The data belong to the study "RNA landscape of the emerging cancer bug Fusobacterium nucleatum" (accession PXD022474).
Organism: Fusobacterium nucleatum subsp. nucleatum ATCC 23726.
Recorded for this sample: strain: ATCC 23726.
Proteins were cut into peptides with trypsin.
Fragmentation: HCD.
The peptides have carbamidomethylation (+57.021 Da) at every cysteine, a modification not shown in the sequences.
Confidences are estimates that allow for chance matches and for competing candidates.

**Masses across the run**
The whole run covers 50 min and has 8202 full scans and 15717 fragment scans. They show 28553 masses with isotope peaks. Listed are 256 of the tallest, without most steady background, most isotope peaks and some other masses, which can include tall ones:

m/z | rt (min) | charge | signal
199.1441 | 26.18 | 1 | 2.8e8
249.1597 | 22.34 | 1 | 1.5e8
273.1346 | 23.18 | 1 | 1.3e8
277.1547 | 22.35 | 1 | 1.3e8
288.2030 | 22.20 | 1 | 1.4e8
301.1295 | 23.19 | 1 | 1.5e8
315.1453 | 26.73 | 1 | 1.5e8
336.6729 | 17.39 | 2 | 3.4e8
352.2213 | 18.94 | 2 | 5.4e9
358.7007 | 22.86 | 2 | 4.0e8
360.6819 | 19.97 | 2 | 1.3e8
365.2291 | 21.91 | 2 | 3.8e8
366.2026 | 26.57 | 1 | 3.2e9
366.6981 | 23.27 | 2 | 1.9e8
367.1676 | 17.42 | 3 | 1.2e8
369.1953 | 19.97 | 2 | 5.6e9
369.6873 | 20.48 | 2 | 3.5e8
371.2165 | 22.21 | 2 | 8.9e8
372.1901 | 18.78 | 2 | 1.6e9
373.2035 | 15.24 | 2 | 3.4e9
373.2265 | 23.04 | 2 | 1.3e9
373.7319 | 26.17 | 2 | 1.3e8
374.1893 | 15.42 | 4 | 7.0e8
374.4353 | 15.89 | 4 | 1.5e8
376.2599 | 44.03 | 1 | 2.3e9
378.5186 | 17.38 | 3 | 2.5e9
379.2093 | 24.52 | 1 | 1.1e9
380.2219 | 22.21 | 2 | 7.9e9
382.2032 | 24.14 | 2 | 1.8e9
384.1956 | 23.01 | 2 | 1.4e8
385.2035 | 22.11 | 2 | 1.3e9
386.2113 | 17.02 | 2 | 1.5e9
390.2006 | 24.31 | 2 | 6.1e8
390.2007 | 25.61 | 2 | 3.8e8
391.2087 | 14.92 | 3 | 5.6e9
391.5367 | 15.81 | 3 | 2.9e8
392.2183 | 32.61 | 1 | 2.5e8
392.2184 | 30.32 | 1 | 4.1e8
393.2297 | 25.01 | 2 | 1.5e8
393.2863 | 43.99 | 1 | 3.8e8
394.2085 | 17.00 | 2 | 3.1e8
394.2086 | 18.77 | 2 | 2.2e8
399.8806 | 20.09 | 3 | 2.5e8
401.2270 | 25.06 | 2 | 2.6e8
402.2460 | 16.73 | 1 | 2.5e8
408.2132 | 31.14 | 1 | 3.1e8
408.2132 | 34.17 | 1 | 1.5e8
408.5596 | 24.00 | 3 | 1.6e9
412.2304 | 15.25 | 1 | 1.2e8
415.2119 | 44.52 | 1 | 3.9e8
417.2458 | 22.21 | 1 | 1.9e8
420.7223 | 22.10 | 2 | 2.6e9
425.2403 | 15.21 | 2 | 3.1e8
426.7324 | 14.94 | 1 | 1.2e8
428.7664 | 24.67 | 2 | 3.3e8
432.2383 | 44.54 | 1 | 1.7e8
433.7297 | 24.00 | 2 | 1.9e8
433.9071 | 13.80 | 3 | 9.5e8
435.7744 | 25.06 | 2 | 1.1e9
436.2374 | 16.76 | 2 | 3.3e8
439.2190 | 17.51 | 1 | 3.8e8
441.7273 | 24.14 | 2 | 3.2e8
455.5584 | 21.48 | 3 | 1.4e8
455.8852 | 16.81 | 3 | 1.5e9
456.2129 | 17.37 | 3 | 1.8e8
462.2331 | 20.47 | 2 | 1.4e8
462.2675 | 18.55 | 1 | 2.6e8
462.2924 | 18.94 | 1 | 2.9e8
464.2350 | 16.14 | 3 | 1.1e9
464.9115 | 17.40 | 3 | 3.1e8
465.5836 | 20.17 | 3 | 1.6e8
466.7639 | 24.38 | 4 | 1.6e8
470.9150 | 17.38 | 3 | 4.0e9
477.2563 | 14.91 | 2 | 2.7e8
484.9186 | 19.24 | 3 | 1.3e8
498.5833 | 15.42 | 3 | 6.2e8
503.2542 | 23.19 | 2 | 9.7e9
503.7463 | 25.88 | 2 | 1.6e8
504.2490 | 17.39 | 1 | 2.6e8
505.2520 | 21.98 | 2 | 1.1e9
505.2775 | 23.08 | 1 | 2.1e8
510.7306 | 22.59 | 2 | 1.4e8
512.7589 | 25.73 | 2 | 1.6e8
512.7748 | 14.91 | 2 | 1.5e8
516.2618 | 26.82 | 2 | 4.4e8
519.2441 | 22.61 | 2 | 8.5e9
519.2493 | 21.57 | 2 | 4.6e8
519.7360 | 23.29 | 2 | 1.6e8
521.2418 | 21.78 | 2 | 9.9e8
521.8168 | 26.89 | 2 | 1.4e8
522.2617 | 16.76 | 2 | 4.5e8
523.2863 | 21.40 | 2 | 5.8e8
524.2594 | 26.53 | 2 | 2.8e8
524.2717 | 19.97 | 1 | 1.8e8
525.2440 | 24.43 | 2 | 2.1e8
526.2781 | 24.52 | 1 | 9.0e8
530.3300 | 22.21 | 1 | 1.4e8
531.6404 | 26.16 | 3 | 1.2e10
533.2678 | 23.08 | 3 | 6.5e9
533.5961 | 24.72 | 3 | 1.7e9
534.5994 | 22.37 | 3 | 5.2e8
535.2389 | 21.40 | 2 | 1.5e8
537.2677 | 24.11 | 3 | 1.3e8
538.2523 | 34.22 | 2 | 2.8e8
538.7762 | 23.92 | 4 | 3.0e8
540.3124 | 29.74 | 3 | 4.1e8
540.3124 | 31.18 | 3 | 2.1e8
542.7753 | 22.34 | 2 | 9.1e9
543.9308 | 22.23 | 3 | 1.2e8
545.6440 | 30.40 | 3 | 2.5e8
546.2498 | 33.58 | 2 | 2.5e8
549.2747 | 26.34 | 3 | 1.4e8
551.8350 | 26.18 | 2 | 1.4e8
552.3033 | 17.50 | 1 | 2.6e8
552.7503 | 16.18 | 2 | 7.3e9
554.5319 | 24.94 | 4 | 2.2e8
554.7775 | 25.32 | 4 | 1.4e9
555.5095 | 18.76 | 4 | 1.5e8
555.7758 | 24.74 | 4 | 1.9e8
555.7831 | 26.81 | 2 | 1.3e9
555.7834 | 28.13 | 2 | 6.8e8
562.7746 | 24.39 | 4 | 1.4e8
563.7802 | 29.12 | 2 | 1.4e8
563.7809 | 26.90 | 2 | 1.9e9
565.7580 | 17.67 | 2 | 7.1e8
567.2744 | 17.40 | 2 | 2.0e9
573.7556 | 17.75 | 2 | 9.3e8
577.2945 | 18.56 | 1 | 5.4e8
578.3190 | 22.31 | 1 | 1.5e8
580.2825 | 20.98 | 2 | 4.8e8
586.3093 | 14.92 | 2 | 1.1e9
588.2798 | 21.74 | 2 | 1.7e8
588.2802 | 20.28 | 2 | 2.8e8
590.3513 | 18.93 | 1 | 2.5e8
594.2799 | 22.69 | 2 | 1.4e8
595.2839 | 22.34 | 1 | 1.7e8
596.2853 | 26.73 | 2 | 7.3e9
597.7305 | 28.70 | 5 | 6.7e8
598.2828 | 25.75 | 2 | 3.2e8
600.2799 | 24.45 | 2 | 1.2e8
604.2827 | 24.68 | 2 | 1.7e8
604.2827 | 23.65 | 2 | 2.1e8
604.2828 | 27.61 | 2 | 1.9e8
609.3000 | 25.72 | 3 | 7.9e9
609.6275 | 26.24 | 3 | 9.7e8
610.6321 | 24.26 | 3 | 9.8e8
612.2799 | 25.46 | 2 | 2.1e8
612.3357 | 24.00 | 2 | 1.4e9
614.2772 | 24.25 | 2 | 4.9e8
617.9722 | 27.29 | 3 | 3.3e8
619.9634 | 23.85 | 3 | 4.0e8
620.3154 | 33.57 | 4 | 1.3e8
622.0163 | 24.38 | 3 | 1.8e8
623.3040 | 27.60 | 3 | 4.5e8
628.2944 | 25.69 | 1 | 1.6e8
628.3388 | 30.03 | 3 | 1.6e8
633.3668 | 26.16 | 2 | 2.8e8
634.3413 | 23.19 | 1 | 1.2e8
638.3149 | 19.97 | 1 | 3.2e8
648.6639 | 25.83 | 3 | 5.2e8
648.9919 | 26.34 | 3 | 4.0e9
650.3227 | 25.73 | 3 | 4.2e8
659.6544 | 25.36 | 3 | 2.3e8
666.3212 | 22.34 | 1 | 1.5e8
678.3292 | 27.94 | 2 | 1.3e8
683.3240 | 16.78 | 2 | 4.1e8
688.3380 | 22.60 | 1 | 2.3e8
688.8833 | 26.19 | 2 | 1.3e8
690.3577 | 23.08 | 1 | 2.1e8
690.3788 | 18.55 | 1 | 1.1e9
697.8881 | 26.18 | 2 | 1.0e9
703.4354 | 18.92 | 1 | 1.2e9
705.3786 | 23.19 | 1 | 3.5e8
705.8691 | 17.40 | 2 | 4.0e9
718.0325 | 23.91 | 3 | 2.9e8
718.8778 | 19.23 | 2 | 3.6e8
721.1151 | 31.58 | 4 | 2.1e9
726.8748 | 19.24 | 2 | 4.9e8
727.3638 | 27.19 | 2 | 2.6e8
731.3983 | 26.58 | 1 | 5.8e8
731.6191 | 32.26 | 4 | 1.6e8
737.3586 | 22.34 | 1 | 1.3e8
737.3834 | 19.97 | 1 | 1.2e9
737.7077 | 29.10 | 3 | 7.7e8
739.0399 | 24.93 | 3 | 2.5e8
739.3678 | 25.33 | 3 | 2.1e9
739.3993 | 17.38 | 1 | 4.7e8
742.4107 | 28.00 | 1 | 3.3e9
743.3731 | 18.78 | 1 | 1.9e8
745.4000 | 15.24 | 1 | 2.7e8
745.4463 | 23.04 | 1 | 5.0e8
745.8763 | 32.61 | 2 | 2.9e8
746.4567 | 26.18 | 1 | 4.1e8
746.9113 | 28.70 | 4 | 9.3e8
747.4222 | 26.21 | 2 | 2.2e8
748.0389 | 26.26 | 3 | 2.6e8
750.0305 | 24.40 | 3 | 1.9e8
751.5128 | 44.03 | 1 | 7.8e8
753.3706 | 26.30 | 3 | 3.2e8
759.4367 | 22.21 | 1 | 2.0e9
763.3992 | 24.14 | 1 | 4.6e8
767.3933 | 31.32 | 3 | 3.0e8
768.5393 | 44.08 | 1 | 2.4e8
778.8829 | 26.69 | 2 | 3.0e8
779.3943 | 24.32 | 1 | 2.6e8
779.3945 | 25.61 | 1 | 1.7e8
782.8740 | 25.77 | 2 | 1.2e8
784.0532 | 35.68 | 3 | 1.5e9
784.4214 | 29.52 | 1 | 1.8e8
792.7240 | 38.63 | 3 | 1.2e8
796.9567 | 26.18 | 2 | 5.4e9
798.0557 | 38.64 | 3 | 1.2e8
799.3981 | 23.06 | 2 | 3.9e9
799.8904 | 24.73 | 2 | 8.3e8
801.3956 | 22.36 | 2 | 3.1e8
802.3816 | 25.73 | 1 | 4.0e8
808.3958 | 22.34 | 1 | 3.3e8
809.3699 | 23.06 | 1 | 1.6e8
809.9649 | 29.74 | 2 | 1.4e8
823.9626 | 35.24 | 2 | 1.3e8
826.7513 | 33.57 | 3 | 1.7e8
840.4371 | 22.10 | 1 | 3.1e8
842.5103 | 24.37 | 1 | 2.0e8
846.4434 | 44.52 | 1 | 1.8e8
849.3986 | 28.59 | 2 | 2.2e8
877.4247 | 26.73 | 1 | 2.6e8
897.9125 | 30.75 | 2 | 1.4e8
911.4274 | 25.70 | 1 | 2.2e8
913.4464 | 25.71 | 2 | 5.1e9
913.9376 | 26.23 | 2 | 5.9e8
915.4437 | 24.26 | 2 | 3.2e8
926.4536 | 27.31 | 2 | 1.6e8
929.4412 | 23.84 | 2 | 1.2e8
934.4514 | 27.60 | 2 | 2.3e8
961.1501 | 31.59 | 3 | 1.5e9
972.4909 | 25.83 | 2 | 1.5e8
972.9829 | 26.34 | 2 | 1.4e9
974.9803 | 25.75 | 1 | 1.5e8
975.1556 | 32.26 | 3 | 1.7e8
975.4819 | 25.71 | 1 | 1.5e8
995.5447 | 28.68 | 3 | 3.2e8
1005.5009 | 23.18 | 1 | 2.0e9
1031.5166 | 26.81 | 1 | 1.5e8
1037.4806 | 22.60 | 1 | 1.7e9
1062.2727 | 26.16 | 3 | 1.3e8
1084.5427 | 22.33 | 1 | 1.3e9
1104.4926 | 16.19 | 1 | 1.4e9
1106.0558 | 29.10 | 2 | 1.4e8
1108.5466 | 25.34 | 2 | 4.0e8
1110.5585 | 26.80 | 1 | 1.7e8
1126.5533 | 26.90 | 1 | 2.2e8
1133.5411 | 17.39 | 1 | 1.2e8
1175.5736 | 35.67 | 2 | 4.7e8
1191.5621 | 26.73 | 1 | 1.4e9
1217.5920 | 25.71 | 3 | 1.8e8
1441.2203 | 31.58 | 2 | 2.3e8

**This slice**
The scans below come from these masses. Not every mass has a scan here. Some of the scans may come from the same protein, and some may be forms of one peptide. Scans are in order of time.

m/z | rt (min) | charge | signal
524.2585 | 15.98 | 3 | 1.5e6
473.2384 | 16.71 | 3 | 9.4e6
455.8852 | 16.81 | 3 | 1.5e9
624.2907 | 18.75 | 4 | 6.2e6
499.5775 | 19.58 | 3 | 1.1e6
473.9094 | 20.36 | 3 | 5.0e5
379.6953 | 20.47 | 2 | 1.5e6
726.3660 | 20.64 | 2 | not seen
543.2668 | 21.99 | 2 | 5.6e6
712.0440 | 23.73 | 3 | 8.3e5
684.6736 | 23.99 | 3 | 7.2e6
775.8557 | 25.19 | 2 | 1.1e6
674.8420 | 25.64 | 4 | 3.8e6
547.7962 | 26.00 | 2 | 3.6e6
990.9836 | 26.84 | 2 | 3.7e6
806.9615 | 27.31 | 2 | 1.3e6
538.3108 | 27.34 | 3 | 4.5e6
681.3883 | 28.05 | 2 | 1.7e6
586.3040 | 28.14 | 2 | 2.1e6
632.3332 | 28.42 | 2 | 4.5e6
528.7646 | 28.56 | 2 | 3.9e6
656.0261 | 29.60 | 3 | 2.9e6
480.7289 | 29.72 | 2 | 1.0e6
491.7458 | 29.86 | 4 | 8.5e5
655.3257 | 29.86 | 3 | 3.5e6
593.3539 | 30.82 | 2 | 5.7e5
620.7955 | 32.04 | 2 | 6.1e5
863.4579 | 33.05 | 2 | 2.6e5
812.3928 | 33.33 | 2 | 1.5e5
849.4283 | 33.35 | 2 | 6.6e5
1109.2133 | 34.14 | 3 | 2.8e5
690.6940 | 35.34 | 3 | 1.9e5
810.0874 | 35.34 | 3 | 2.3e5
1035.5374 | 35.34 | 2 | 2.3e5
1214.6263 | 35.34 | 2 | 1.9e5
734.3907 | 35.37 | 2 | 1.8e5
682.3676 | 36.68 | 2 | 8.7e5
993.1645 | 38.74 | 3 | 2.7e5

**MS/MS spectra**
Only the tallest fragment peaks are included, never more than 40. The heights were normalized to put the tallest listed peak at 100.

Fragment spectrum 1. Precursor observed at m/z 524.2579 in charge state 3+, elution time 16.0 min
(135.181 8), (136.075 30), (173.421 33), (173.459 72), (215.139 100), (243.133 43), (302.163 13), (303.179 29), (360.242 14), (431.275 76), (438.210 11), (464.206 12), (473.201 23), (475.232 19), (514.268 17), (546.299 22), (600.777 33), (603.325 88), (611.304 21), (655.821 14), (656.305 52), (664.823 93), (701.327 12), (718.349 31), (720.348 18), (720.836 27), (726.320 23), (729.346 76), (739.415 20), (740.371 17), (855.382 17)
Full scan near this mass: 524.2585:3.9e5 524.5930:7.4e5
Candidates:
- EIKMTEICAYANK, fair
Protein: Uncharacterized protein (CJ209_02830, A0A2N6TLL3), if the peptide is right
Peak annotations: a2 at 215.139, y11²⁺ at 664.823, b5 at 603.325, y11-NH3²⁺ at 656.305, b2 at 243.133, y10²⁺ at 600.777, imm. Y at 136.075, y6 at 726.320, b11²⁺ at 655.821, b5²⁺ at 302.163

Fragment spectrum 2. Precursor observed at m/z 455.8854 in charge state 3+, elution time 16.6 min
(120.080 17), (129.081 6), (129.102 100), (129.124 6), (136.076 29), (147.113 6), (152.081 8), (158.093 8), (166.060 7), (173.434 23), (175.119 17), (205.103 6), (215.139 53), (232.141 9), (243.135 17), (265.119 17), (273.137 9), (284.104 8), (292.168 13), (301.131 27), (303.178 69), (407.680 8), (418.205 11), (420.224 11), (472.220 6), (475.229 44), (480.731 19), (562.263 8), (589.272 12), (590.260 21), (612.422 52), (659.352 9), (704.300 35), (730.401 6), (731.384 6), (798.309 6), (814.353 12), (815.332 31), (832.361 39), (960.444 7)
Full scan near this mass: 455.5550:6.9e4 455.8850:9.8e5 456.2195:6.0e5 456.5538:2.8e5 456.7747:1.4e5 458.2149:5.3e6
Candidates: no confident match

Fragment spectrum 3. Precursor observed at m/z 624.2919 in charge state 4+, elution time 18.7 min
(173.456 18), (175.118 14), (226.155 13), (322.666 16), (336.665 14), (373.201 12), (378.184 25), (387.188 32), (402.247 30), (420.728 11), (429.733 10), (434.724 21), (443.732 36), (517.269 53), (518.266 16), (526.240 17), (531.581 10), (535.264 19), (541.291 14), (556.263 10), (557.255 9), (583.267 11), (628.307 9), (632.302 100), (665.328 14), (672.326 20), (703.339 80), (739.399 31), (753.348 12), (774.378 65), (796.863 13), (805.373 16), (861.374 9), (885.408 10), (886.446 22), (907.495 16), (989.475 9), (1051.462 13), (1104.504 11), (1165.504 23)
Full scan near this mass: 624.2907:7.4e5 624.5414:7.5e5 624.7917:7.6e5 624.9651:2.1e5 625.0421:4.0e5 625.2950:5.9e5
Candidates:
- TRNYHTFMNPKDSQAADDQVR, fair
Peak annotations: y5 at 632.302, y6 at 703.339, y7 at 774.378, y4 at 517.269, b6²⁺ at 387.188, y3 at 402.247, b6-H2O²⁺ at 378.184, b9 at 1165.504, b5 at 672.326, b4 at 535.264, b8²⁺ at 526.240, b5²⁺ at 336.665, y12²⁺ at 665.328, y1 at 175.118, internal PK at 226.155, b8 at 1051.462, b13²⁺ at 796.863, b12²⁺ at 753.348, b9²⁺ at 583.267, y10 at 1104.504, b13³⁺ at 531.581, y8-NH3 at 885.408, y9 at 989.475

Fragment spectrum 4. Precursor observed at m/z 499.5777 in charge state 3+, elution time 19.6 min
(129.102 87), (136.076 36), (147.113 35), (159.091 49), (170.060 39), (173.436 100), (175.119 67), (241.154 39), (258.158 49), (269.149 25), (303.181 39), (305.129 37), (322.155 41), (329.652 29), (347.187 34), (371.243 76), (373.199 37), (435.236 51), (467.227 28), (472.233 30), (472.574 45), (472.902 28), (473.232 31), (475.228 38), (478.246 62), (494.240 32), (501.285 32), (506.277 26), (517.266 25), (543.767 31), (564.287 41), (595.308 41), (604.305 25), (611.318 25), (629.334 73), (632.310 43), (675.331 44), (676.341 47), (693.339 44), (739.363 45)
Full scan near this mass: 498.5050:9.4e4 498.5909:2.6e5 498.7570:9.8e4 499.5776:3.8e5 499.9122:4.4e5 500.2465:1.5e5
Candidates:
- DKRFEQEELM[+15.9949]R, firm
Protein: Organic solvent tolerance protein OstA (HMPREF0397_0253, D5RAL8)
Peak annotations: y3-CH4SO at 371.243, y1 at 175.119, p-CH4SO³⁺ at 478.246, y3 at 435.236, y2-CH4SO at 258.158, b5 at 676.341, y2 at 322.155, y4 at 564.287, y2-NH3 at 305.129, b7²⁺ at 467.227

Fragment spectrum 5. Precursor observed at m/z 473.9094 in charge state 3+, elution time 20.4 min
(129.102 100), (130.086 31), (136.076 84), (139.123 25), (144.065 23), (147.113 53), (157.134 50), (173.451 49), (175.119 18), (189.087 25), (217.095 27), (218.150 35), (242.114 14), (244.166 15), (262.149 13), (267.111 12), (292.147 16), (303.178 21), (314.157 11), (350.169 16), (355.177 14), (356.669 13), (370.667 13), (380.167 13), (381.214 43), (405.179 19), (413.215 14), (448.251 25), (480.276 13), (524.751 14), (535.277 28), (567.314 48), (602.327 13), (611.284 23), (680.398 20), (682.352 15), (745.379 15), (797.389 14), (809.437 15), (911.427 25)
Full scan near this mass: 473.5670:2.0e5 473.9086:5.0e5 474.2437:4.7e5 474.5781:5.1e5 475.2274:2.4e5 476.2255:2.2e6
Candidates:
- DTKEHELSVYAK, firm
Protein: Organic solvent tolerance protein OstA (HMPREF0397_0253, D5RAL8)
Peak annotations: y1-H2O at 129.102, imm. Y at 136.076, y1 at 147.113, y5 at 567.314, y3 at 381.214, y2 at 218.150, y1-NH3 at 130.086, a2 at 189.087, b5 at 611.284, y6 at 680.398, internal SVY at 350.169, y7 at 809.437, y4 at 480.276, y10²⁺ at 602.327, b6²⁺ at 370.667, internal EH at 267.111

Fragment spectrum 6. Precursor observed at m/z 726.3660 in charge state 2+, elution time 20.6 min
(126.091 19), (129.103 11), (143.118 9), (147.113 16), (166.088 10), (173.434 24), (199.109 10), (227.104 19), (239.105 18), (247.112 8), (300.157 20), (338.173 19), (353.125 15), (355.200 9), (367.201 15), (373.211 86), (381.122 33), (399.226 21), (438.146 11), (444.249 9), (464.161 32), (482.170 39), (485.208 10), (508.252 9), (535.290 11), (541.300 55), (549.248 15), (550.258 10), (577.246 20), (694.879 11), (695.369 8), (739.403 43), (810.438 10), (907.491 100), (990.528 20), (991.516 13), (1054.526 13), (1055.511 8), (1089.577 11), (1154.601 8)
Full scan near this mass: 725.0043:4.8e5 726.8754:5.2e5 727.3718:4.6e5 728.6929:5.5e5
Candidates: unidentified

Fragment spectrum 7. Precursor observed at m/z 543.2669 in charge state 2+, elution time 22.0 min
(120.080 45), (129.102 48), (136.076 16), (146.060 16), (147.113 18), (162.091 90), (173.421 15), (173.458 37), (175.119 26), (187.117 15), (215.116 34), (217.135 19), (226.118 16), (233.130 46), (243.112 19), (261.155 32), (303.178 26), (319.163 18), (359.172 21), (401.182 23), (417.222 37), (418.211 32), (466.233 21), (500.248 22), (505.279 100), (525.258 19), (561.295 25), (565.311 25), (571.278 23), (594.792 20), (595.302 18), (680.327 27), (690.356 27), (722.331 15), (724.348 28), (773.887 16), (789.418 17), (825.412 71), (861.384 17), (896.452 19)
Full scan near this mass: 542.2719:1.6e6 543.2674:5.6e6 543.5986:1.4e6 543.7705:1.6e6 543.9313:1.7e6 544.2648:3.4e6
Candidates: no reliable match

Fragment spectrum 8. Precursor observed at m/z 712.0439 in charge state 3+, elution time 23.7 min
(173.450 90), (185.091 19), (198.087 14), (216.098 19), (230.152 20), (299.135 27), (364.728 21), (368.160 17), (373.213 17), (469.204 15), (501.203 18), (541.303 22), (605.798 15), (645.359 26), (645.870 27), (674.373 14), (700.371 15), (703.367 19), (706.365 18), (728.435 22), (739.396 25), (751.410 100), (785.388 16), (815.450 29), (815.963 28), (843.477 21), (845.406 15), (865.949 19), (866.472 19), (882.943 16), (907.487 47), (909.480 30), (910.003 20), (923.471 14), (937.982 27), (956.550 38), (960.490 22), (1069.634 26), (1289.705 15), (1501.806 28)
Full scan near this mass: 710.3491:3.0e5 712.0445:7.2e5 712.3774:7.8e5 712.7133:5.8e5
Candidates:
- GGTTSTKPDGYLLDRPSQLK, firm
Protein: Organic solvent tolerance protein OstA (HMPREF0397_0253, D5RAL8)
Peak annotations: y13²⁺ at 751.410, y8 at 956.550, y16²⁺ at 909.480, y14²⁺ at 815.450, y13 at 1501.806, b18²⁺ at 937.982, b4-H2O at 299.135, y11²⁺ at 645.359, y9 at 1069.634, y6 at 728.435, y7 at 843.477, y6²⁺ at 364.728, b3 at 216.098, internal PS at 185.091, p-NH3³⁺ at 706.365, y11 at 1289.705, b9 at 845.406, b3-H2O at 198.087

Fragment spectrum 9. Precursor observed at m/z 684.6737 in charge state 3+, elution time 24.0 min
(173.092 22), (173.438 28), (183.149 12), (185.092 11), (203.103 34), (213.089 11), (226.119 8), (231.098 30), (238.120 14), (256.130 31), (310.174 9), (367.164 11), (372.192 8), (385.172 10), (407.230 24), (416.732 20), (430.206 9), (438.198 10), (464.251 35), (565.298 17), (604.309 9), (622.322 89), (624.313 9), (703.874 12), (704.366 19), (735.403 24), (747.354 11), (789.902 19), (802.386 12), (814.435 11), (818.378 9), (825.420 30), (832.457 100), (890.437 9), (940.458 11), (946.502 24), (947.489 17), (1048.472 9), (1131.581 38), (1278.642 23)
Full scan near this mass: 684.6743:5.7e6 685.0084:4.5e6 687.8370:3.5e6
Candidates:
- ATTEAGDKFGQNPIGTGPYK, firm
Protein: ABC transporter, substrate-binding protein, family 5 (oppA3, D5RBV3)
Peak annotations: y8 at 832.457, y6 at 622.322, y11 at 1131.581, y4 at 464.251, internal TT at 203.103, b3-H2O at 256.130, internal TE at 231.098, y16²⁺ at 825.420, y3 at 407.230, y7 at 735.403, y9 at 946.502, y12 at 1278.642, b2 at 173.092, y8²⁺ at 416.732, y15²⁺ at 789.902, y5 at 565.298, y13²⁺ at 703.874, y18²⁺ at 940.458, y8-H2O at 814.435, internal TT-H2O at 185.092, internal TE-H2O at 213.089, b4-H2O at 385.172, y2 at 310.174, y6-H2O at 604.309

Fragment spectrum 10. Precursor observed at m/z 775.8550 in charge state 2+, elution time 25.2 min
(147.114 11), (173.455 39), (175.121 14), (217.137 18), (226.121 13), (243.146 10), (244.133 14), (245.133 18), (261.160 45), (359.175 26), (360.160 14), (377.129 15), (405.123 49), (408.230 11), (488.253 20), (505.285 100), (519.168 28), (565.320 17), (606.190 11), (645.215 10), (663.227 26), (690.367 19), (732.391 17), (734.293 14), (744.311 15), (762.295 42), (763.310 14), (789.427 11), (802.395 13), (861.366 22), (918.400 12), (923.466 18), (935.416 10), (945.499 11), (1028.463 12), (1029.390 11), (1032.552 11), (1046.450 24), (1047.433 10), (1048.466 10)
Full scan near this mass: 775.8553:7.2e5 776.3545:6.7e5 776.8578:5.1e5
Candidates: no reliable match

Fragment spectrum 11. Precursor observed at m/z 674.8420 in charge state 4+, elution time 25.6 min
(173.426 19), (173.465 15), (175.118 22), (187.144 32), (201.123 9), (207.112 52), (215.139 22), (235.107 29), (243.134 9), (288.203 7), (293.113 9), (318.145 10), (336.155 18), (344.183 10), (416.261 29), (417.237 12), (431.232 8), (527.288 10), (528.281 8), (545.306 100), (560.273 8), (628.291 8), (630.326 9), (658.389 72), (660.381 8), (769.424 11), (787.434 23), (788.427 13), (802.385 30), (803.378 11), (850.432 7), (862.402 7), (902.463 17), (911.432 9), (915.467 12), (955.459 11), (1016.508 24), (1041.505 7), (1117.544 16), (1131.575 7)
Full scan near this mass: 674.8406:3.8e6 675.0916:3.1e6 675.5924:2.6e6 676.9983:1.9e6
Candidates:
- YATLEYEKPKDQITNDEIEQIR, firm
Protein: Organic solvent tolerance protein OstA (HMPREF0397_0253, D5RAL8)
Peak annotations: y4 at 545.306, y5 at 658.389, a2 at 207.112, internal TL-CO at 187.144, y3 at 416.261, b2 at 235.107, y8 at 1016.508, y6 at 787.434, y1 at 175.118, internal TL at 215.139, b3 at 336.155, y7 at 902.463, y9 at 1117.544, y6-H2O at 769.424, b16²⁺ at 955.459, b3-H2O at 318.145, internal TLE at 344.183, y4-H2O at 527.288, internal LE at 243.134, internal EY at 293.113, b5-H2O at 560.273, b4-H2O at 431.232, y4-NH3 at 528.281, y2 at 288.203

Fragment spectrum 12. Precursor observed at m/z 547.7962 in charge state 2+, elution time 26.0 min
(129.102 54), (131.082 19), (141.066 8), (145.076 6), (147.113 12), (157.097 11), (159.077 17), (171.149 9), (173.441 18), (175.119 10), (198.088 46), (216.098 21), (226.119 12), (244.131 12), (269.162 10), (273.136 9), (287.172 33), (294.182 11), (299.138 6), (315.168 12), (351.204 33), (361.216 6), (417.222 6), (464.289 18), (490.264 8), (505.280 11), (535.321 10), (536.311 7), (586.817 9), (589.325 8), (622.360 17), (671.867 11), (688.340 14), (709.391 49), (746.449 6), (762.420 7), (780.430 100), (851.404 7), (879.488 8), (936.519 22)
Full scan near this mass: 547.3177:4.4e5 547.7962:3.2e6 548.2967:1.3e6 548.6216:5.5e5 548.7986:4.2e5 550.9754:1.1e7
Candidates:
- ASGVASSALGFK, firm
Protein: Hep/Hag repeat protein (HMPREF0397_1721, D5RET6)
Peak annotations: y8 at 780.430, y1-H2O at 129.102, y7 at 709.391, b3-H2O at 198.088, y3 at 351.204, a4 at 287.172, y10 at 936.519, b3 at 216.098, a2 at 131.082, y4 at 464.289, b2 at 159.077, y6 at 622.360, b4 at 315.168, internal SGV-H2O at 226.119, internal SGV at 244.131, y1 at 147.113, y2 at 294.182, internal GV at 157.097, y5 at 535.321, y9 at 879.488, b2-H2O at 141.066, y8-H2O at 762.420

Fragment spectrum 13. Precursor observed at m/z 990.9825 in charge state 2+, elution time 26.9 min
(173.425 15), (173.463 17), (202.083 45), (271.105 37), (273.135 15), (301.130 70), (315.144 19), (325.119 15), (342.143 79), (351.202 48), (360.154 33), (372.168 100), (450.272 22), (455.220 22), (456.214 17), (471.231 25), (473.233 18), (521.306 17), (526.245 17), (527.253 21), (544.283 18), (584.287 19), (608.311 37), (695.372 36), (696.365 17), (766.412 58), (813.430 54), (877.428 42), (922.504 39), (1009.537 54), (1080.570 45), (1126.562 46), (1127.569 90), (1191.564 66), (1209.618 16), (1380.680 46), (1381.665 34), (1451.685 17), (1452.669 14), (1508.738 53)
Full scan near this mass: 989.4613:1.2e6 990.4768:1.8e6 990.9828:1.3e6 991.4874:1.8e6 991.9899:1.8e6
Candidates:
- NSSALGAGNEASGVASSAVGFK, firm
Protein: Hep/Hag repeat protein (HMPREF0397_1721, D5RET6)
Peak annotations: b4-H2O at 342.143, y8 at 766.412, y11 at 1009.537, y17 at 1508.738, y3 at 351.202, y15 at 1380.680, b2 at 202.083, y12 at 1080.570, y10 at 922.504, b3-H2O at 271.105, y7 at 695.372, b4 at 360.154, b5-H2O at 455.220, y4 at 450.272, b5 at 473.233, y5 at 521.306, b5-NH3 at 456.214, y13 at 1209.618

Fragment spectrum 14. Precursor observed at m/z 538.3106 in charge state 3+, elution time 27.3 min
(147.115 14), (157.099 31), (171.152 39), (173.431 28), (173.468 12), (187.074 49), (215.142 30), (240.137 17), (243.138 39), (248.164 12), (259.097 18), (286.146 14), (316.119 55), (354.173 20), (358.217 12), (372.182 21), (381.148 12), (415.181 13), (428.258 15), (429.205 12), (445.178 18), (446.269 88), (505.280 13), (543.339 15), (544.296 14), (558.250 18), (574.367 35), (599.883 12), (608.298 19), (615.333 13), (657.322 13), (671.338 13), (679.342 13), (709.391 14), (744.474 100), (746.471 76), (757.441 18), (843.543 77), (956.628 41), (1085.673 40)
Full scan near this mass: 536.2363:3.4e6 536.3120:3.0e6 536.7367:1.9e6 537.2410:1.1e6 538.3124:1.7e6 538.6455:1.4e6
Candidates:
- VGEEIEIVGIKPTTK, firm
Protein: Elongation factor Tu (tuf, Q8R603)
Peak annotations: y7 at 744.474, y4 at 446.269, y8 at 843.543, internal GEE at 316.119, internal GE at 187.074, y9 at 956.628, y10 at 1085.673, internal EI at 243.138, y5 at 574.367, b2 at 157.099, internal EI-CO at 215.142, internal EEI at 372.182, internal EEI-H2O at 354.173, y14²⁺ at 757.441, internal EE at 259.097, y10²⁺ at 543.339, y4-H2O at 428.258, b3 at 286.146, y1 at 147.115, b6 at 657.322, y2 at 248.164, internal GEEI at 429.205, y11²⁺ at 599.883

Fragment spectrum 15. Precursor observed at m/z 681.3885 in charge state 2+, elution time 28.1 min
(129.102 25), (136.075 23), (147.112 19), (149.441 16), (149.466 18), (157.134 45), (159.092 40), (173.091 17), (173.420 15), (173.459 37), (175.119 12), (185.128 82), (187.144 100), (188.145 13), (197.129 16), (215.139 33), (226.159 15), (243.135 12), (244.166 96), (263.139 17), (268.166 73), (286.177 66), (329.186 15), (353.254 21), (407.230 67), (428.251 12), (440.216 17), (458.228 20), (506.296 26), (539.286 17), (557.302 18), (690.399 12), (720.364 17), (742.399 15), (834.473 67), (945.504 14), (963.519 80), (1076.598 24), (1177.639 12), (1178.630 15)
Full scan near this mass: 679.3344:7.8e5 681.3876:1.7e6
Candidates:
- IATIEGSAIVYPK, firm
Protein: Oxidoreductase, NAD-binding domain protein (wlbA, D5RFG6)
Peak annotations: internal TI-CO at 187.144, y2 at 244.166, b2 at 185.128, y9 at 963.519, b3-H2O at 268.166, y8 at 834.473, y3 at 407.230, b3 at 286.177, a2 at 157.134, internal TI at 215.139, y4 at 506.296, y1-H2O at 129.102, y10 at 1076.598, imm. Y at 136.075, y1 at 147.112, internal VY at 263.139, internal AT at 173.091, internal TI-H2O at 197.129, y9-H2O at 945.504, internal IE at 243.135, y11 at 1177.639

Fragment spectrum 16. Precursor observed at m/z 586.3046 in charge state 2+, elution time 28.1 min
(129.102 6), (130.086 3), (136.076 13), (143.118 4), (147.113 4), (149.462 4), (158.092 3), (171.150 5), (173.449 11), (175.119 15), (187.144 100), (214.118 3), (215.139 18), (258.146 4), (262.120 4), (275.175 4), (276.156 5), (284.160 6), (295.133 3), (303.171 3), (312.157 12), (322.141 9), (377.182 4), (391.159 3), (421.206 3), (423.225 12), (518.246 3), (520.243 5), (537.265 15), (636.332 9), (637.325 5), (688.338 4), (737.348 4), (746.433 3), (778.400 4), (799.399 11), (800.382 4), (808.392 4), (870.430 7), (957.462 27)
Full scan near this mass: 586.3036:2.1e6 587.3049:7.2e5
Candidates:
- TLSAYVNFEK, firm
Protein: Organic solvent tolerance protein OstA (HMPREF0397_0253, D5RAL8)
Peak annotations: a2 at 187.144, y8 at 957.462, b2 at 215.139, y4 at 537.265, imm. Y at 136.076, y3 at 423.225, y6 at 799.399, internal SAY at 322.141, y5 at 636.332, y7 at 870.430, b3-H2O at 284.160, y1-H2O at 129.102, y4-NH3 at 520.243, y2 at 276.156, internal YVN at 377.182, y1 at 147.113, y2-H2O at 258.146, internal NF at 262.120, internal SAYV at 421.206, internal NFE at 391.159, internal VN at 214.118, y1-NH3 at 130.086

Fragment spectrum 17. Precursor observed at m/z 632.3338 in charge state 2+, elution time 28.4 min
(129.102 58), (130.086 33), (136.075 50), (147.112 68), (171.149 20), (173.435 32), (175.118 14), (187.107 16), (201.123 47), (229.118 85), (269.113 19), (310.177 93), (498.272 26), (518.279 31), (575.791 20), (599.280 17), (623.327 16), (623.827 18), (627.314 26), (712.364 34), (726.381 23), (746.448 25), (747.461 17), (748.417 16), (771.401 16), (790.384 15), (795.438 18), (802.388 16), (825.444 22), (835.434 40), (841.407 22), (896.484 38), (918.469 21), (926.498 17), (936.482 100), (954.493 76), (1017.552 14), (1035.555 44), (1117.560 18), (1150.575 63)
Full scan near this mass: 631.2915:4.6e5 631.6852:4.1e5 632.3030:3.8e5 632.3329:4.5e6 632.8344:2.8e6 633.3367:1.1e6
Candidates:
- [+26.0157]-VNAGTDKEIYK, good
Protein: Phage tail protein I (DNF10_00910, A0A323TXY7)
Peak annotations: b9-H2O at 936.482, y2 at 310.177, b9 at 954.493, y1 at 147.112, y1-H2O at 129.102, imm. Y at 136.075, y7 at 896.484, b7 at 712.364, y1-NH3 at 130.086, b8 at 841.407, y6 at 795.438, p-NH3²⁺ at 623.827, b10 at 1117.560, a9 at 926.498, p-H2O²⁺ at 623.327

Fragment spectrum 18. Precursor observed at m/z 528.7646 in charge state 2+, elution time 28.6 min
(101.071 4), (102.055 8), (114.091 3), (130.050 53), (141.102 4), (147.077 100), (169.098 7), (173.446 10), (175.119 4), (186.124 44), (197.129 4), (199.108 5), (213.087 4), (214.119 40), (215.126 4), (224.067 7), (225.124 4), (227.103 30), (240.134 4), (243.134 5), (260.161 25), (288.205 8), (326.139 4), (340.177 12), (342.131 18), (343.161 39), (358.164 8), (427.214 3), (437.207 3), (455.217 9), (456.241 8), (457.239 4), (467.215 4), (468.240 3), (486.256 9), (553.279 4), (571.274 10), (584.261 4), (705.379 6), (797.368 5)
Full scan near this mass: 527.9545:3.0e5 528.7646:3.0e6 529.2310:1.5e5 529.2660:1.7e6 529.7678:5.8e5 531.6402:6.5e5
Candidates: none found

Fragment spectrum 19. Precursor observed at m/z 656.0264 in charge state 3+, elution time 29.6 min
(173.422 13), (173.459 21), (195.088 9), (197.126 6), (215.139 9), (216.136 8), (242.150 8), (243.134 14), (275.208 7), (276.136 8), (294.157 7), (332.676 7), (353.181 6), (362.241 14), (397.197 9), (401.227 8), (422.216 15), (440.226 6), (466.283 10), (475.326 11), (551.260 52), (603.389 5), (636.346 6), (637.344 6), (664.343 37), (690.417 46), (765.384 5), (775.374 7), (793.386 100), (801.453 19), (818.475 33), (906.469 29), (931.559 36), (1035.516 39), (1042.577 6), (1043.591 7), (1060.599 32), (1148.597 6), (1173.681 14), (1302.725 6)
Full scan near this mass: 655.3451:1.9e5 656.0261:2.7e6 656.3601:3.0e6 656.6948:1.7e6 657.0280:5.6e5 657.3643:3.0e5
Candidates:
- HGVQELEIELQSQLSKK, firm
Protein: Keratin, type I cytoskeletal 9 (KRT9, P35527, Homo sapiens) (or a close relative), a common contaminant
Peak annotations: b7 at 793.386, b5 at 551.260, y6 at 690.417, b9 at 1035.516, b6 at 664.343, y8 at 931.559, y7 at 818.475, y9 at 1060.599, b8 at 906.469, y7-NH3 at 801.453, b4 at 422.216, y3 at 362.241, internal EL at 243.134, y10 at 1173.681, y4 at 475.326, y8²⁺ at 466.283, b7²⁺ at 397.197, internal EL-CO at 215.139, b2 at 195.088, internal LQ at 242.150, y7-NH3²⁺ at 401.227, b5²⁺ at 276.136, internal SK at 216.136, b3 at 294.157, b6²⁺ at 332.676, b7-H2O at 775.374, y2 at 275.208, b10 at 1148.597, y11 at 1302.725, a6 at 636.346, y5 at 603.389

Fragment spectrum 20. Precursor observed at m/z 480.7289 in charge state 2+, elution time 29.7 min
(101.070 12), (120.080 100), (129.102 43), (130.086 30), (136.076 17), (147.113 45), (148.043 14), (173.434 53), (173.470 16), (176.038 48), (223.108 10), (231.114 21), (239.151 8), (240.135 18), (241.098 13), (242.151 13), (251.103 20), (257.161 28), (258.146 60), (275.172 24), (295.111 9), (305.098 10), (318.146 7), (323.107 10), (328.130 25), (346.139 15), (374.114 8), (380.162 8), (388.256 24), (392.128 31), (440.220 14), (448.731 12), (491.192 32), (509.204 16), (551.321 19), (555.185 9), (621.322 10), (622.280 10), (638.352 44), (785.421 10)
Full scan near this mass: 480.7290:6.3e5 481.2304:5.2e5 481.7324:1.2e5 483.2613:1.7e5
Candidates:
- [+27.9949]-M[+15.9949]FSYLQK, good
Protein: PTS system, N-acetylglucosamine-specific IIBC component (nagE, D5REM5)
Peak annotations: imm. F at 120.080, y2-NH3 at 258.146, b1 at 176.038, y1 at 147.113, y5 at 638.352, y1-H2O at 129.102, b3-H2O at 392.128, y1-NH3 at 130.086, y2-H2O at 257.161, y2 at 275.172, y3 at 388.256, internal SY at 251.103, y4 at 551.321, imm. Y at 136.076, b4-CH4SO at 509.204, b3-CH4SO at 346.139, a1 at 148.043, internal LQ at 242.151, imm. Q at 101.070, p-CH4SO²⁺ at 448.731, b2 at 323.107, b2-H2O at 305.098, y6 at 785.421, internal SY-CO at 223.108, y5-NH3 at 621.322, a2 at 295.111

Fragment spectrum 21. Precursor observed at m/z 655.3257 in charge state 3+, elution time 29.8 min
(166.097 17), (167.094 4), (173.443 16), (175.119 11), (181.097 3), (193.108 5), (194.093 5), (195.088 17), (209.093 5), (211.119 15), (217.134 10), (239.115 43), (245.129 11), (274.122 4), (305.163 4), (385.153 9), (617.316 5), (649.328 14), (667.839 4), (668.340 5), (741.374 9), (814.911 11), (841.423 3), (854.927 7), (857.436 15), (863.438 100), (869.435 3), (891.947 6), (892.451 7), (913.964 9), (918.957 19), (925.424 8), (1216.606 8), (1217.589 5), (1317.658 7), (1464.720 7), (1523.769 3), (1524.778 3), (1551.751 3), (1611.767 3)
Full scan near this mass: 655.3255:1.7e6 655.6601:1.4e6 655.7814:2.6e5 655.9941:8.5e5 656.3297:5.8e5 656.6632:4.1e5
Candidates:
- HTPFFTGYRPQFYFR, firm
Protein: Elongation factor Tu (tuf, Q8R603)
Peak annotations: y13²⁺ at 863.438, b2 at 239.115, a2 at 211.119, y6 at 857.436, p-H2O³⁺ at 649.328, internal PF at 245.129, y12²⁺ at 814.911, y1 at 175.119, internal PF-CO at 217.134, y14²⁺ at 913.964, y11²⁺ at 741.374, y9-NH3 at 1216.606, y13-NH3²⁺ at 854.927, y11-NH3 at 1464.720, y10-NH3 at 1317.658, y10²⁺ 13C at 668.340, y9²⁺ at 617.316, y10²⁺ at 667.839, y2-NH3 at 305.163

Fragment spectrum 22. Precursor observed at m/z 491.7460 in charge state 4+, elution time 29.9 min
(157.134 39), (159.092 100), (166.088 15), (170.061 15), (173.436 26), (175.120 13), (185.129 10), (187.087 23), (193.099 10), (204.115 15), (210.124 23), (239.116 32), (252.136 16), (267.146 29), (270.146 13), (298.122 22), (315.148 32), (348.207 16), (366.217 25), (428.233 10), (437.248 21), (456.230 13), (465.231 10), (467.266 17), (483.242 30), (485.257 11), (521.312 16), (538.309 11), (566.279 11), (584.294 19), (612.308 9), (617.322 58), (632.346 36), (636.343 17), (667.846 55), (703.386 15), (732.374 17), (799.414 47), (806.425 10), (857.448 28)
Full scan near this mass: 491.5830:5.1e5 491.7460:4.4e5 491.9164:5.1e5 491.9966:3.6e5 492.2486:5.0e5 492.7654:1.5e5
Same neutral mass as scan 21, in a different charge state and at about the same time. Recurring here: that scan's b2, y1, y6, y9²⁺ and y10²⁺.
Candidates:
- HTPFFTGYRPQFYFR, good
Protein: Elongation factor Tu (tuf, Q8R603)
Peak annotations: y9²⁺ at 617.322, y10²⁺ at 667.846, b2 at 239.116, b4 at 483.242, y6 at 857.448, y11-H2O²⁺ at 732.374, y1 at 175.120, y3 at 485.257, b4-H2O at 465.231, b5-H2O at 612.308

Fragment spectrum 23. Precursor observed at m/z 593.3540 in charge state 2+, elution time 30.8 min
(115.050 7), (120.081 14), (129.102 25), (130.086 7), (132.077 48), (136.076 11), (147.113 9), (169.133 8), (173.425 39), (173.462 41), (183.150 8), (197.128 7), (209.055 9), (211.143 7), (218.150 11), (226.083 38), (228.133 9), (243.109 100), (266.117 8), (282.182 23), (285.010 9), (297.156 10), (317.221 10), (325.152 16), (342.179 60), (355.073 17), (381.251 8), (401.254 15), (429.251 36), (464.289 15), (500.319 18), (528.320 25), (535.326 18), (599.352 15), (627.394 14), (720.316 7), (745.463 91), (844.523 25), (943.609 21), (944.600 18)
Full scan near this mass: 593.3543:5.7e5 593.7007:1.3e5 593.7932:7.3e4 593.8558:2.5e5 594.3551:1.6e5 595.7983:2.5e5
Candidates:
- NQVVPIAFVAK, firm
Protein: TonB family domain protein (tonB, D5RBR7)
Peak annotations: b2 at 243.109, y7 at 745.463, b3 at 342.179, b2-NH3 at 226.083, internal PIAF at 429.251, y8 at 844.523, internal PIAFV at 528.320, y1-H2O at 129.102, internal PIA at 282.182, y9 at 943.609, y5 at 535.326, b3-NH3 at 325.152, y4 at 464.289, imm. F at 120.081, y2 at 218.150, y3 at 317.221, y1 at 147.113, internal QV at 228.133, internal VPIA at 381.251, internal VP-CO at 169.133, internal PI-CO at 183.150, y1-NH3 at 130.086, internal PI at 211.143, internal VP at 197.128

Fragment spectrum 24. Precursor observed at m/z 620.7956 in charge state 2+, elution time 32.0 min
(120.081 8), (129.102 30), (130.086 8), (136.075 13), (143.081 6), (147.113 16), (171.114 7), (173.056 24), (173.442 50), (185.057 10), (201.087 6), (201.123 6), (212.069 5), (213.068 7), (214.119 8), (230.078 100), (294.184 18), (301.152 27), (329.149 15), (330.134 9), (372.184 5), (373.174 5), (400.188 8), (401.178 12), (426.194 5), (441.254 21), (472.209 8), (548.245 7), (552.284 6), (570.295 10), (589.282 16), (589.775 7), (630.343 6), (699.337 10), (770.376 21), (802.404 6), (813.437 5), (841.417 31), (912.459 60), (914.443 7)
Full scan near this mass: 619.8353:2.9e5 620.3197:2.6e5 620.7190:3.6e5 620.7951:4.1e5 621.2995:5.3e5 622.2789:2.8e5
Candidates:
- DGGVAAAEEFFK, firm
Protein: 34 kDa membrane antigen (HMPREF0397_0432, D5RB47)
Peak annotations: b3 at 230.078, y8 at 912.459, y7 at 841.417, y1-H2O at 129.102, a4 at 301.152, b2 at 173.056, y3 at 441.254, y6 at 770.376, y2 at 294.184, y1 at 147.113, b4 at 329.149, y4 at 570.295, y5 at 699.337, internal AEE at 330.134, b5 at 400.188, imm. F at 120.081, y1-NH3 at 130.086, internal GGV at 214.119, internal VA at 171.114, y4-H2O at 552.284, internal AE at 201.087, internal AA at 143.081, b3-H2O at 212.069

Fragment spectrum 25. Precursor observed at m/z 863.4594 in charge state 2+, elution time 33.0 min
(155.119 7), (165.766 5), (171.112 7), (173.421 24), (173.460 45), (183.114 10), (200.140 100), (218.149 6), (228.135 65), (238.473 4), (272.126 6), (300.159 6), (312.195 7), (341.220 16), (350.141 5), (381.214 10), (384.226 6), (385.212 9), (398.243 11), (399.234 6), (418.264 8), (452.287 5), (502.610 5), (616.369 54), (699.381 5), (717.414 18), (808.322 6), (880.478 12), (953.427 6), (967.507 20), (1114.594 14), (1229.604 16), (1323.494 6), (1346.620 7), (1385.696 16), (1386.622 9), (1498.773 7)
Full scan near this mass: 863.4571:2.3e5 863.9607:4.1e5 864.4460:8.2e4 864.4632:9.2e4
Candidates:
- NILGVDFSYTPTTVAK, firm
Protein: Organic solvent tolerance protein OstA (HMPREF0397_0253, D5RAL8)
Peak annotations: a2 at 200.140, b2 at 228.135, y6 at 616.369, y9 at 967.507, y7 at 717.414, y11 at 1229.604, y13 at 1385.696, b3 at 341.220, y10 at 1114.594, y8 at 880.478, b4 at 398.243, b4-NH3 at 381.214, y4 at 418.264, y14 at 1498.773, internal LG at 171.112, internal GVD at 272.126, y2 at 218.149

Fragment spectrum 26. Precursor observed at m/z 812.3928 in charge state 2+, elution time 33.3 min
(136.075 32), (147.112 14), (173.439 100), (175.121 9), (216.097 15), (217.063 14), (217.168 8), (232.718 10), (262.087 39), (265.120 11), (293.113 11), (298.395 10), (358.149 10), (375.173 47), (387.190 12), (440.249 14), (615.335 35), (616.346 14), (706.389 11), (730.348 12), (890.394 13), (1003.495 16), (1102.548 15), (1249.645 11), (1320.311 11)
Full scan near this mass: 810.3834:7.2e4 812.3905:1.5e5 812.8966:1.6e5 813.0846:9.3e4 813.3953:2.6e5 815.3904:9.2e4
Candidates:
- M[+15.9949]NLFVLCDPIEEK, firm
Protein: Oxidoreductase, NAD-binding domain protein (wlbA, D5RFG6)
Peak annotations: b3 at 375.173, b2 at 262.087, y5 at 615.335, y8 at 1003.495, y9 at 1102.548, y1 at 147.112, y7 at 890.394, y3-H2O at 387.190, y6 at 730.348, b3-NH3 at 358.149

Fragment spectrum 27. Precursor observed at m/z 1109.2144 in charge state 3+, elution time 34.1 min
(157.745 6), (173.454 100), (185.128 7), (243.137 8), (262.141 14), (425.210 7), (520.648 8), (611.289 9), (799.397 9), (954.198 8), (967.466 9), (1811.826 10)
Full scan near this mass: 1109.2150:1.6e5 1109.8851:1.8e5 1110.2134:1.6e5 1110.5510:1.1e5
Candidates:
- LASYLDKVQALEEANNDLENKIQDWYDK, tentative
Protein: Keratin, type I cytoskeletal 9 (KRT9, P35527, Homo sapiens) (or a close relative), a common contaminant, if the peptide is right
Peak annotations: y2 at 262.141, y4 at 611.289, y7 at 967.466, y3 at 425.210, b2 at 185.128

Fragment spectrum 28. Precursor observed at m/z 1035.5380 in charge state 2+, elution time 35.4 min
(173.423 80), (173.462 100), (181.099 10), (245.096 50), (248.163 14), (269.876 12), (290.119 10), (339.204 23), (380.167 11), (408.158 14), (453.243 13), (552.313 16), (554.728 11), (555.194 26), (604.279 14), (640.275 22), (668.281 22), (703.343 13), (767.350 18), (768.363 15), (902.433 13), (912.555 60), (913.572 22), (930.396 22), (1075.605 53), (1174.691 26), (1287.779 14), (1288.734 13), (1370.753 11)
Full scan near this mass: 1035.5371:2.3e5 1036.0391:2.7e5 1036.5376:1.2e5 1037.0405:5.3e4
Candidates:
- DIPM[+15.9949]YM[+15.9949]IVYPLQNVITK, good
Protein: ABC transporter, substrate-binding protein, family 5 (oppA3, D5RBV3)
Peak annotations: y8 at 912.555, internal PM[+15.9949]YM[+15.9949] at 555.194, y10 at 1174.691, internal PLQ at 339.204, internal PM[+15.9949]YM[+15.9949]I at 668.281, internal PM[+15.9949]YM[+15.9949]IV at 767.350, y2 at 248.163, y11 at 1287.779

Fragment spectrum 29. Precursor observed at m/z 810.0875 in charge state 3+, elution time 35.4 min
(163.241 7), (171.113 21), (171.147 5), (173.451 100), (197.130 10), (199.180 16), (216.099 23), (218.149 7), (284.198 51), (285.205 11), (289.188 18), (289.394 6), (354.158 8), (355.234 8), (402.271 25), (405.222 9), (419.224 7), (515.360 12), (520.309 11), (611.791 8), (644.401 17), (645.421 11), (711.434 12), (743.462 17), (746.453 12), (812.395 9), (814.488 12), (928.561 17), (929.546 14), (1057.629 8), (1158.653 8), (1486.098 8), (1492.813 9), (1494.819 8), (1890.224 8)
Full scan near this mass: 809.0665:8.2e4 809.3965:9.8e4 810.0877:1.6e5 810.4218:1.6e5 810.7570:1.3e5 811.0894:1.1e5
Candidates:
- GILIAYASM[+15.9949]YGNTENAVEILAAK, firm
Protein: Metallo-beta-lactamase domain protein (HMPREF0397_1186, D5RDA1)
Peak annotations: b3 at 284.198, y4 at 402.271, b2 at 171.113, y3 at 289.188, y9 at 928.561, y6 at 644.401, y7 at 743.462, y5 at 515.360, y8 at 814.488, y11 at 1158.653, y2 at 218.149

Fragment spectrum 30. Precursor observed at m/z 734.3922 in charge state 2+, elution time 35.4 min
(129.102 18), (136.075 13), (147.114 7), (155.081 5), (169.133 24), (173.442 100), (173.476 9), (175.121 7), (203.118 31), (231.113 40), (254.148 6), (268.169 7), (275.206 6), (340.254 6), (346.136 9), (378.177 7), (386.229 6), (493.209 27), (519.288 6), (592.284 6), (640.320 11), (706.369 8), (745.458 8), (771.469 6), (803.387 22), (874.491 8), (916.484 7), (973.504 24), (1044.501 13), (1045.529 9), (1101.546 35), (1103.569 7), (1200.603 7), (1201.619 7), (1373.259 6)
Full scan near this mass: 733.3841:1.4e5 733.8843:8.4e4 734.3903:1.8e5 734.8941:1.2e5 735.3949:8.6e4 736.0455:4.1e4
Candidates:
- LGPVGAGIYGFFNR, firm
Protein: PTS system, N-acetylglucosamine-specific IIBC component (nagE, D5REM5)
Peak annotations: y10 at 1101.546, y8 at 973.504, y6 at 803.387, imm. Y at 136.075, y5 at 640.320, b3 at 268.169, y11 at 1200.603, y1 at 175.121, y7 at 916.484

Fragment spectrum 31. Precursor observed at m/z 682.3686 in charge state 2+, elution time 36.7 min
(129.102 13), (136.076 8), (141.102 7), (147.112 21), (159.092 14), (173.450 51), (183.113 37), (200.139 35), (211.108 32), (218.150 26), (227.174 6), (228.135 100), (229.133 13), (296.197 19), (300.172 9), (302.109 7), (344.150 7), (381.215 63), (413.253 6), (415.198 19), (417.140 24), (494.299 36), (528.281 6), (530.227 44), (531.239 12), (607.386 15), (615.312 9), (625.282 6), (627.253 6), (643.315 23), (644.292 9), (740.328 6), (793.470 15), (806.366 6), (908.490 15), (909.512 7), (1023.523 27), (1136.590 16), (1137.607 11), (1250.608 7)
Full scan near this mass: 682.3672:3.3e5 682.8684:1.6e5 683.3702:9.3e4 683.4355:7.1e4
Candidates:
- LNIDDWLIYAK, firm
Protein: Organic solvent tolerance protein OstA (HMPREF0397_0253, D5RAL8)
Peak annotations: b2 at 228.135, y3 at 381.215, internal IDDW at 530.227, y4 at 494.299, a2 at 200.139, b2-NH3 at 211.108, y8 at 1023.523, y2 at 218.150, internal DDW at 417.140, y1 at 147.112, internal DWL at 415.198, y9 at 1136.590, y6 at 793.470, y7 at 908.490, y5 at 607.386, imm. W at 159.092, y1-H2O at 129.102, internal WL at 300.172, imm. Y at 136.076, internal WLI at 413.253, b6-NH3 at 740.328, internal LI at 227.174, internal DWLI at 528.281

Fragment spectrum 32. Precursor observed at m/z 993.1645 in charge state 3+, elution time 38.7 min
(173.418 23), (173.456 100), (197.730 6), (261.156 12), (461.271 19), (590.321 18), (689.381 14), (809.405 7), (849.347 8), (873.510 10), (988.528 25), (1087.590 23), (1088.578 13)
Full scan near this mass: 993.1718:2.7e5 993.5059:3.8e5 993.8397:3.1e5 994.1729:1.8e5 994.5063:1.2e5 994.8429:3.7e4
Candidates:
- VGLTSSANNVNLDEM[+15.9949]DTLVDALVESLNK, good
Protein: Metallo-beta-lactamase domain protein (HMPREF0397_1186, D5RDA1)
Peak annotations: y9 at 988.528, y10 at 1087.590, y4 at 461.271, y5 at 590.321, y6 at 689.381, y2 at 261.156, y8 at 873.510

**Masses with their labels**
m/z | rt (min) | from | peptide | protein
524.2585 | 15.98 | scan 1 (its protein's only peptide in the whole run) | EIKMTEICAYANK (uncertain) | Uncharacterized protein (A0A2N6TLL3), if the peptide is right (rests on one peptide)
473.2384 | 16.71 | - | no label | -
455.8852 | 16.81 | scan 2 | no label | -
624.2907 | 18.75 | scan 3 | TRNYHTFMNPKDSQAADDQVR (uncertain) | -
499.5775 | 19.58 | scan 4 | DKRFEQEELM[+15.9949]R | Organic solvent tolerance protein OstA (D5RAL8)
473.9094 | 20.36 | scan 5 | DTKEHELSVYAK | Organic solvent tolerance protein OstA (D5RAL8)
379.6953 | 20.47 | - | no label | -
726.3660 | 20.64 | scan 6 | no label | -
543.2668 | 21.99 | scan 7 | no label | -
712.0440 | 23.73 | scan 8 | GGTTSTKPDGYLLDRPSQLK | Organic solvent tolerance protein OstA (D5RAL8)
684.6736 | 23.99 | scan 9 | ATTEAGDKFGQNPIGTGPYK | oppA3
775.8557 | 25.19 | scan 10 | no label | -
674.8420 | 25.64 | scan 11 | YATLEYEKPKDQITNDEIEQIR | Organic solvent tolerance protein OstA (D5RAL8)
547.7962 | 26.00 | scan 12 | ASGVASSALGFK | Hep/Hag repeat protein (D5RET6)
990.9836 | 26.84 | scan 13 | NSSALGAGNEASGVASSAVGFK | Hep/Hag repeat protein (D5RET6)
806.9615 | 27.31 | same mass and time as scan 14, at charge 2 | VGEEIEIVGIKPTTK | tuf
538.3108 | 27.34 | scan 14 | VGEEIEIVGIKPTTK | tuf
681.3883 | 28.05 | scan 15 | IATIEGSAIVYPK | wlbA
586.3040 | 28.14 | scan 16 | TLSAYVNFEK | Organic solvent tolerance protein OstA (D5RAL8)
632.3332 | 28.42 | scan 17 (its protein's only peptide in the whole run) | [+26.0157]-VNAGTDKEIYK | Phage tail protein I (A0A323TXY7) (rests on one peptide)
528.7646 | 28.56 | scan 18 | no label | -
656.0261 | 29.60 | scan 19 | HGVQELEIELQSQLSKK | KRT9 of Homo sapiens (or a close relative), a contaminant
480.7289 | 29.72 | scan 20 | [+27.9949]-M[+15.9949]FSYLQK | nagE
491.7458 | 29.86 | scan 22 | HTPFFTGYRPQFYFR | tuf
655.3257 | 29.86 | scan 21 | HTPFFTGYRPQFYFR | tuf
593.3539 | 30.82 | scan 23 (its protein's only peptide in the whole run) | NQVVPIAFVAK | tonB (rests on one peptide)
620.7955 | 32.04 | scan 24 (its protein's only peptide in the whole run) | DGGVAAAEEFFK | 34 kDa membrane antigen (D5RB47) (rests on one peptide)
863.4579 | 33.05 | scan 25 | NILGVDFSYTPTTVAK | Organic solvent tolerance protein OstA (D5RAL8)
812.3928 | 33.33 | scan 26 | M[+15.9949]NLFVLCDPIEEK | wlbA
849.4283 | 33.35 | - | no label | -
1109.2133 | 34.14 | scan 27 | LASYLDKVQALEEANNDLENKIQDWYDK (uncertain) | KRT9 of Homo sapiens (or a close relative), a contaminant, if the peptide is right
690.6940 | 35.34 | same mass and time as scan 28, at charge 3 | DIPM[+15.9949]YM[+15.9949]IVYPLQNVITK | oppA3
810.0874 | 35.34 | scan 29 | GILIAYASM[+15.9949]YGNTENAVEILAAK | Metallo-beta-lactamase domain protein (D5RDA1)
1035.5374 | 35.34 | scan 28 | DIPM[+15.9949]YM[+15.9949]IVYPLQNVITK | oppA3
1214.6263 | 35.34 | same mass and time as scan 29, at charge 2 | GILIAYASM[+15.9949]YGNTENAVEILAAK | Metallo-beta-lactamase domain protein (D5RDA1)
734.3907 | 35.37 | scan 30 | LGPVGAGIYGFFNR | nagE
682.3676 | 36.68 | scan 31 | LNIDDWLIYAK | Organic solvent tolerance protein OstA (D5RAL8)
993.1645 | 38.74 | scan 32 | VGLTSSANNVNLDEM[+15.9949]DTLVDALVESLNK | Metallo-beta-lactamase domain protein (D5RDA1)

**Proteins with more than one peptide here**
- Scans 4, 5, 8, 11, 16, 25 and 31: 7 peptides of Organic solvent tolerance protein OstA (HMPREF0397_0253, D5RAL8). These scans cover residues 275-285, 499-514, 919-951, 982-991, 1044-1055 and 1146-1165 of its 1168 residues.
- Scans 9 and 28: 2 peptides of ABC transporter, substrate-binding protein, family 5 (oppA3, D5RBV3). These scans cover residues 176-195 and 472-488 of its 511 residues.
- Scans 12 and 13: 2 peptides of Hep/Hag repeat protein (HMPREF0397_1721, D5RET6). These scans cover residues 204-225 and 242-253 of its 456 residues.
- Scans 14, 21 and 22: 2 peptides of Elongation factor Tu (tuf, Q8R603). These scans cover residues 239-253 and 320-334 of its 394 residues.
- Scans 15 and 26: 2 peptides of Oxidoreductase, NAD-binding domain protein (wlbA, D5RFG6). These scans cover residues 27-39 and 234-246 of its 359 residues.
- Scans 20 and 30: 2 peptides of PTS system, N-acetylglucosamine-specific IIBC component (nagE, D5REM5). These scans cover residues 1-7 and 190-203 of its 489 residues.
- Scans 29 and 32: 2 peptides of Metallo-beta-lactamase domain protein (HMPREF0397_1186, D5RDA1). These scans cover residues 258-280 and 378-405 of its 405 residues.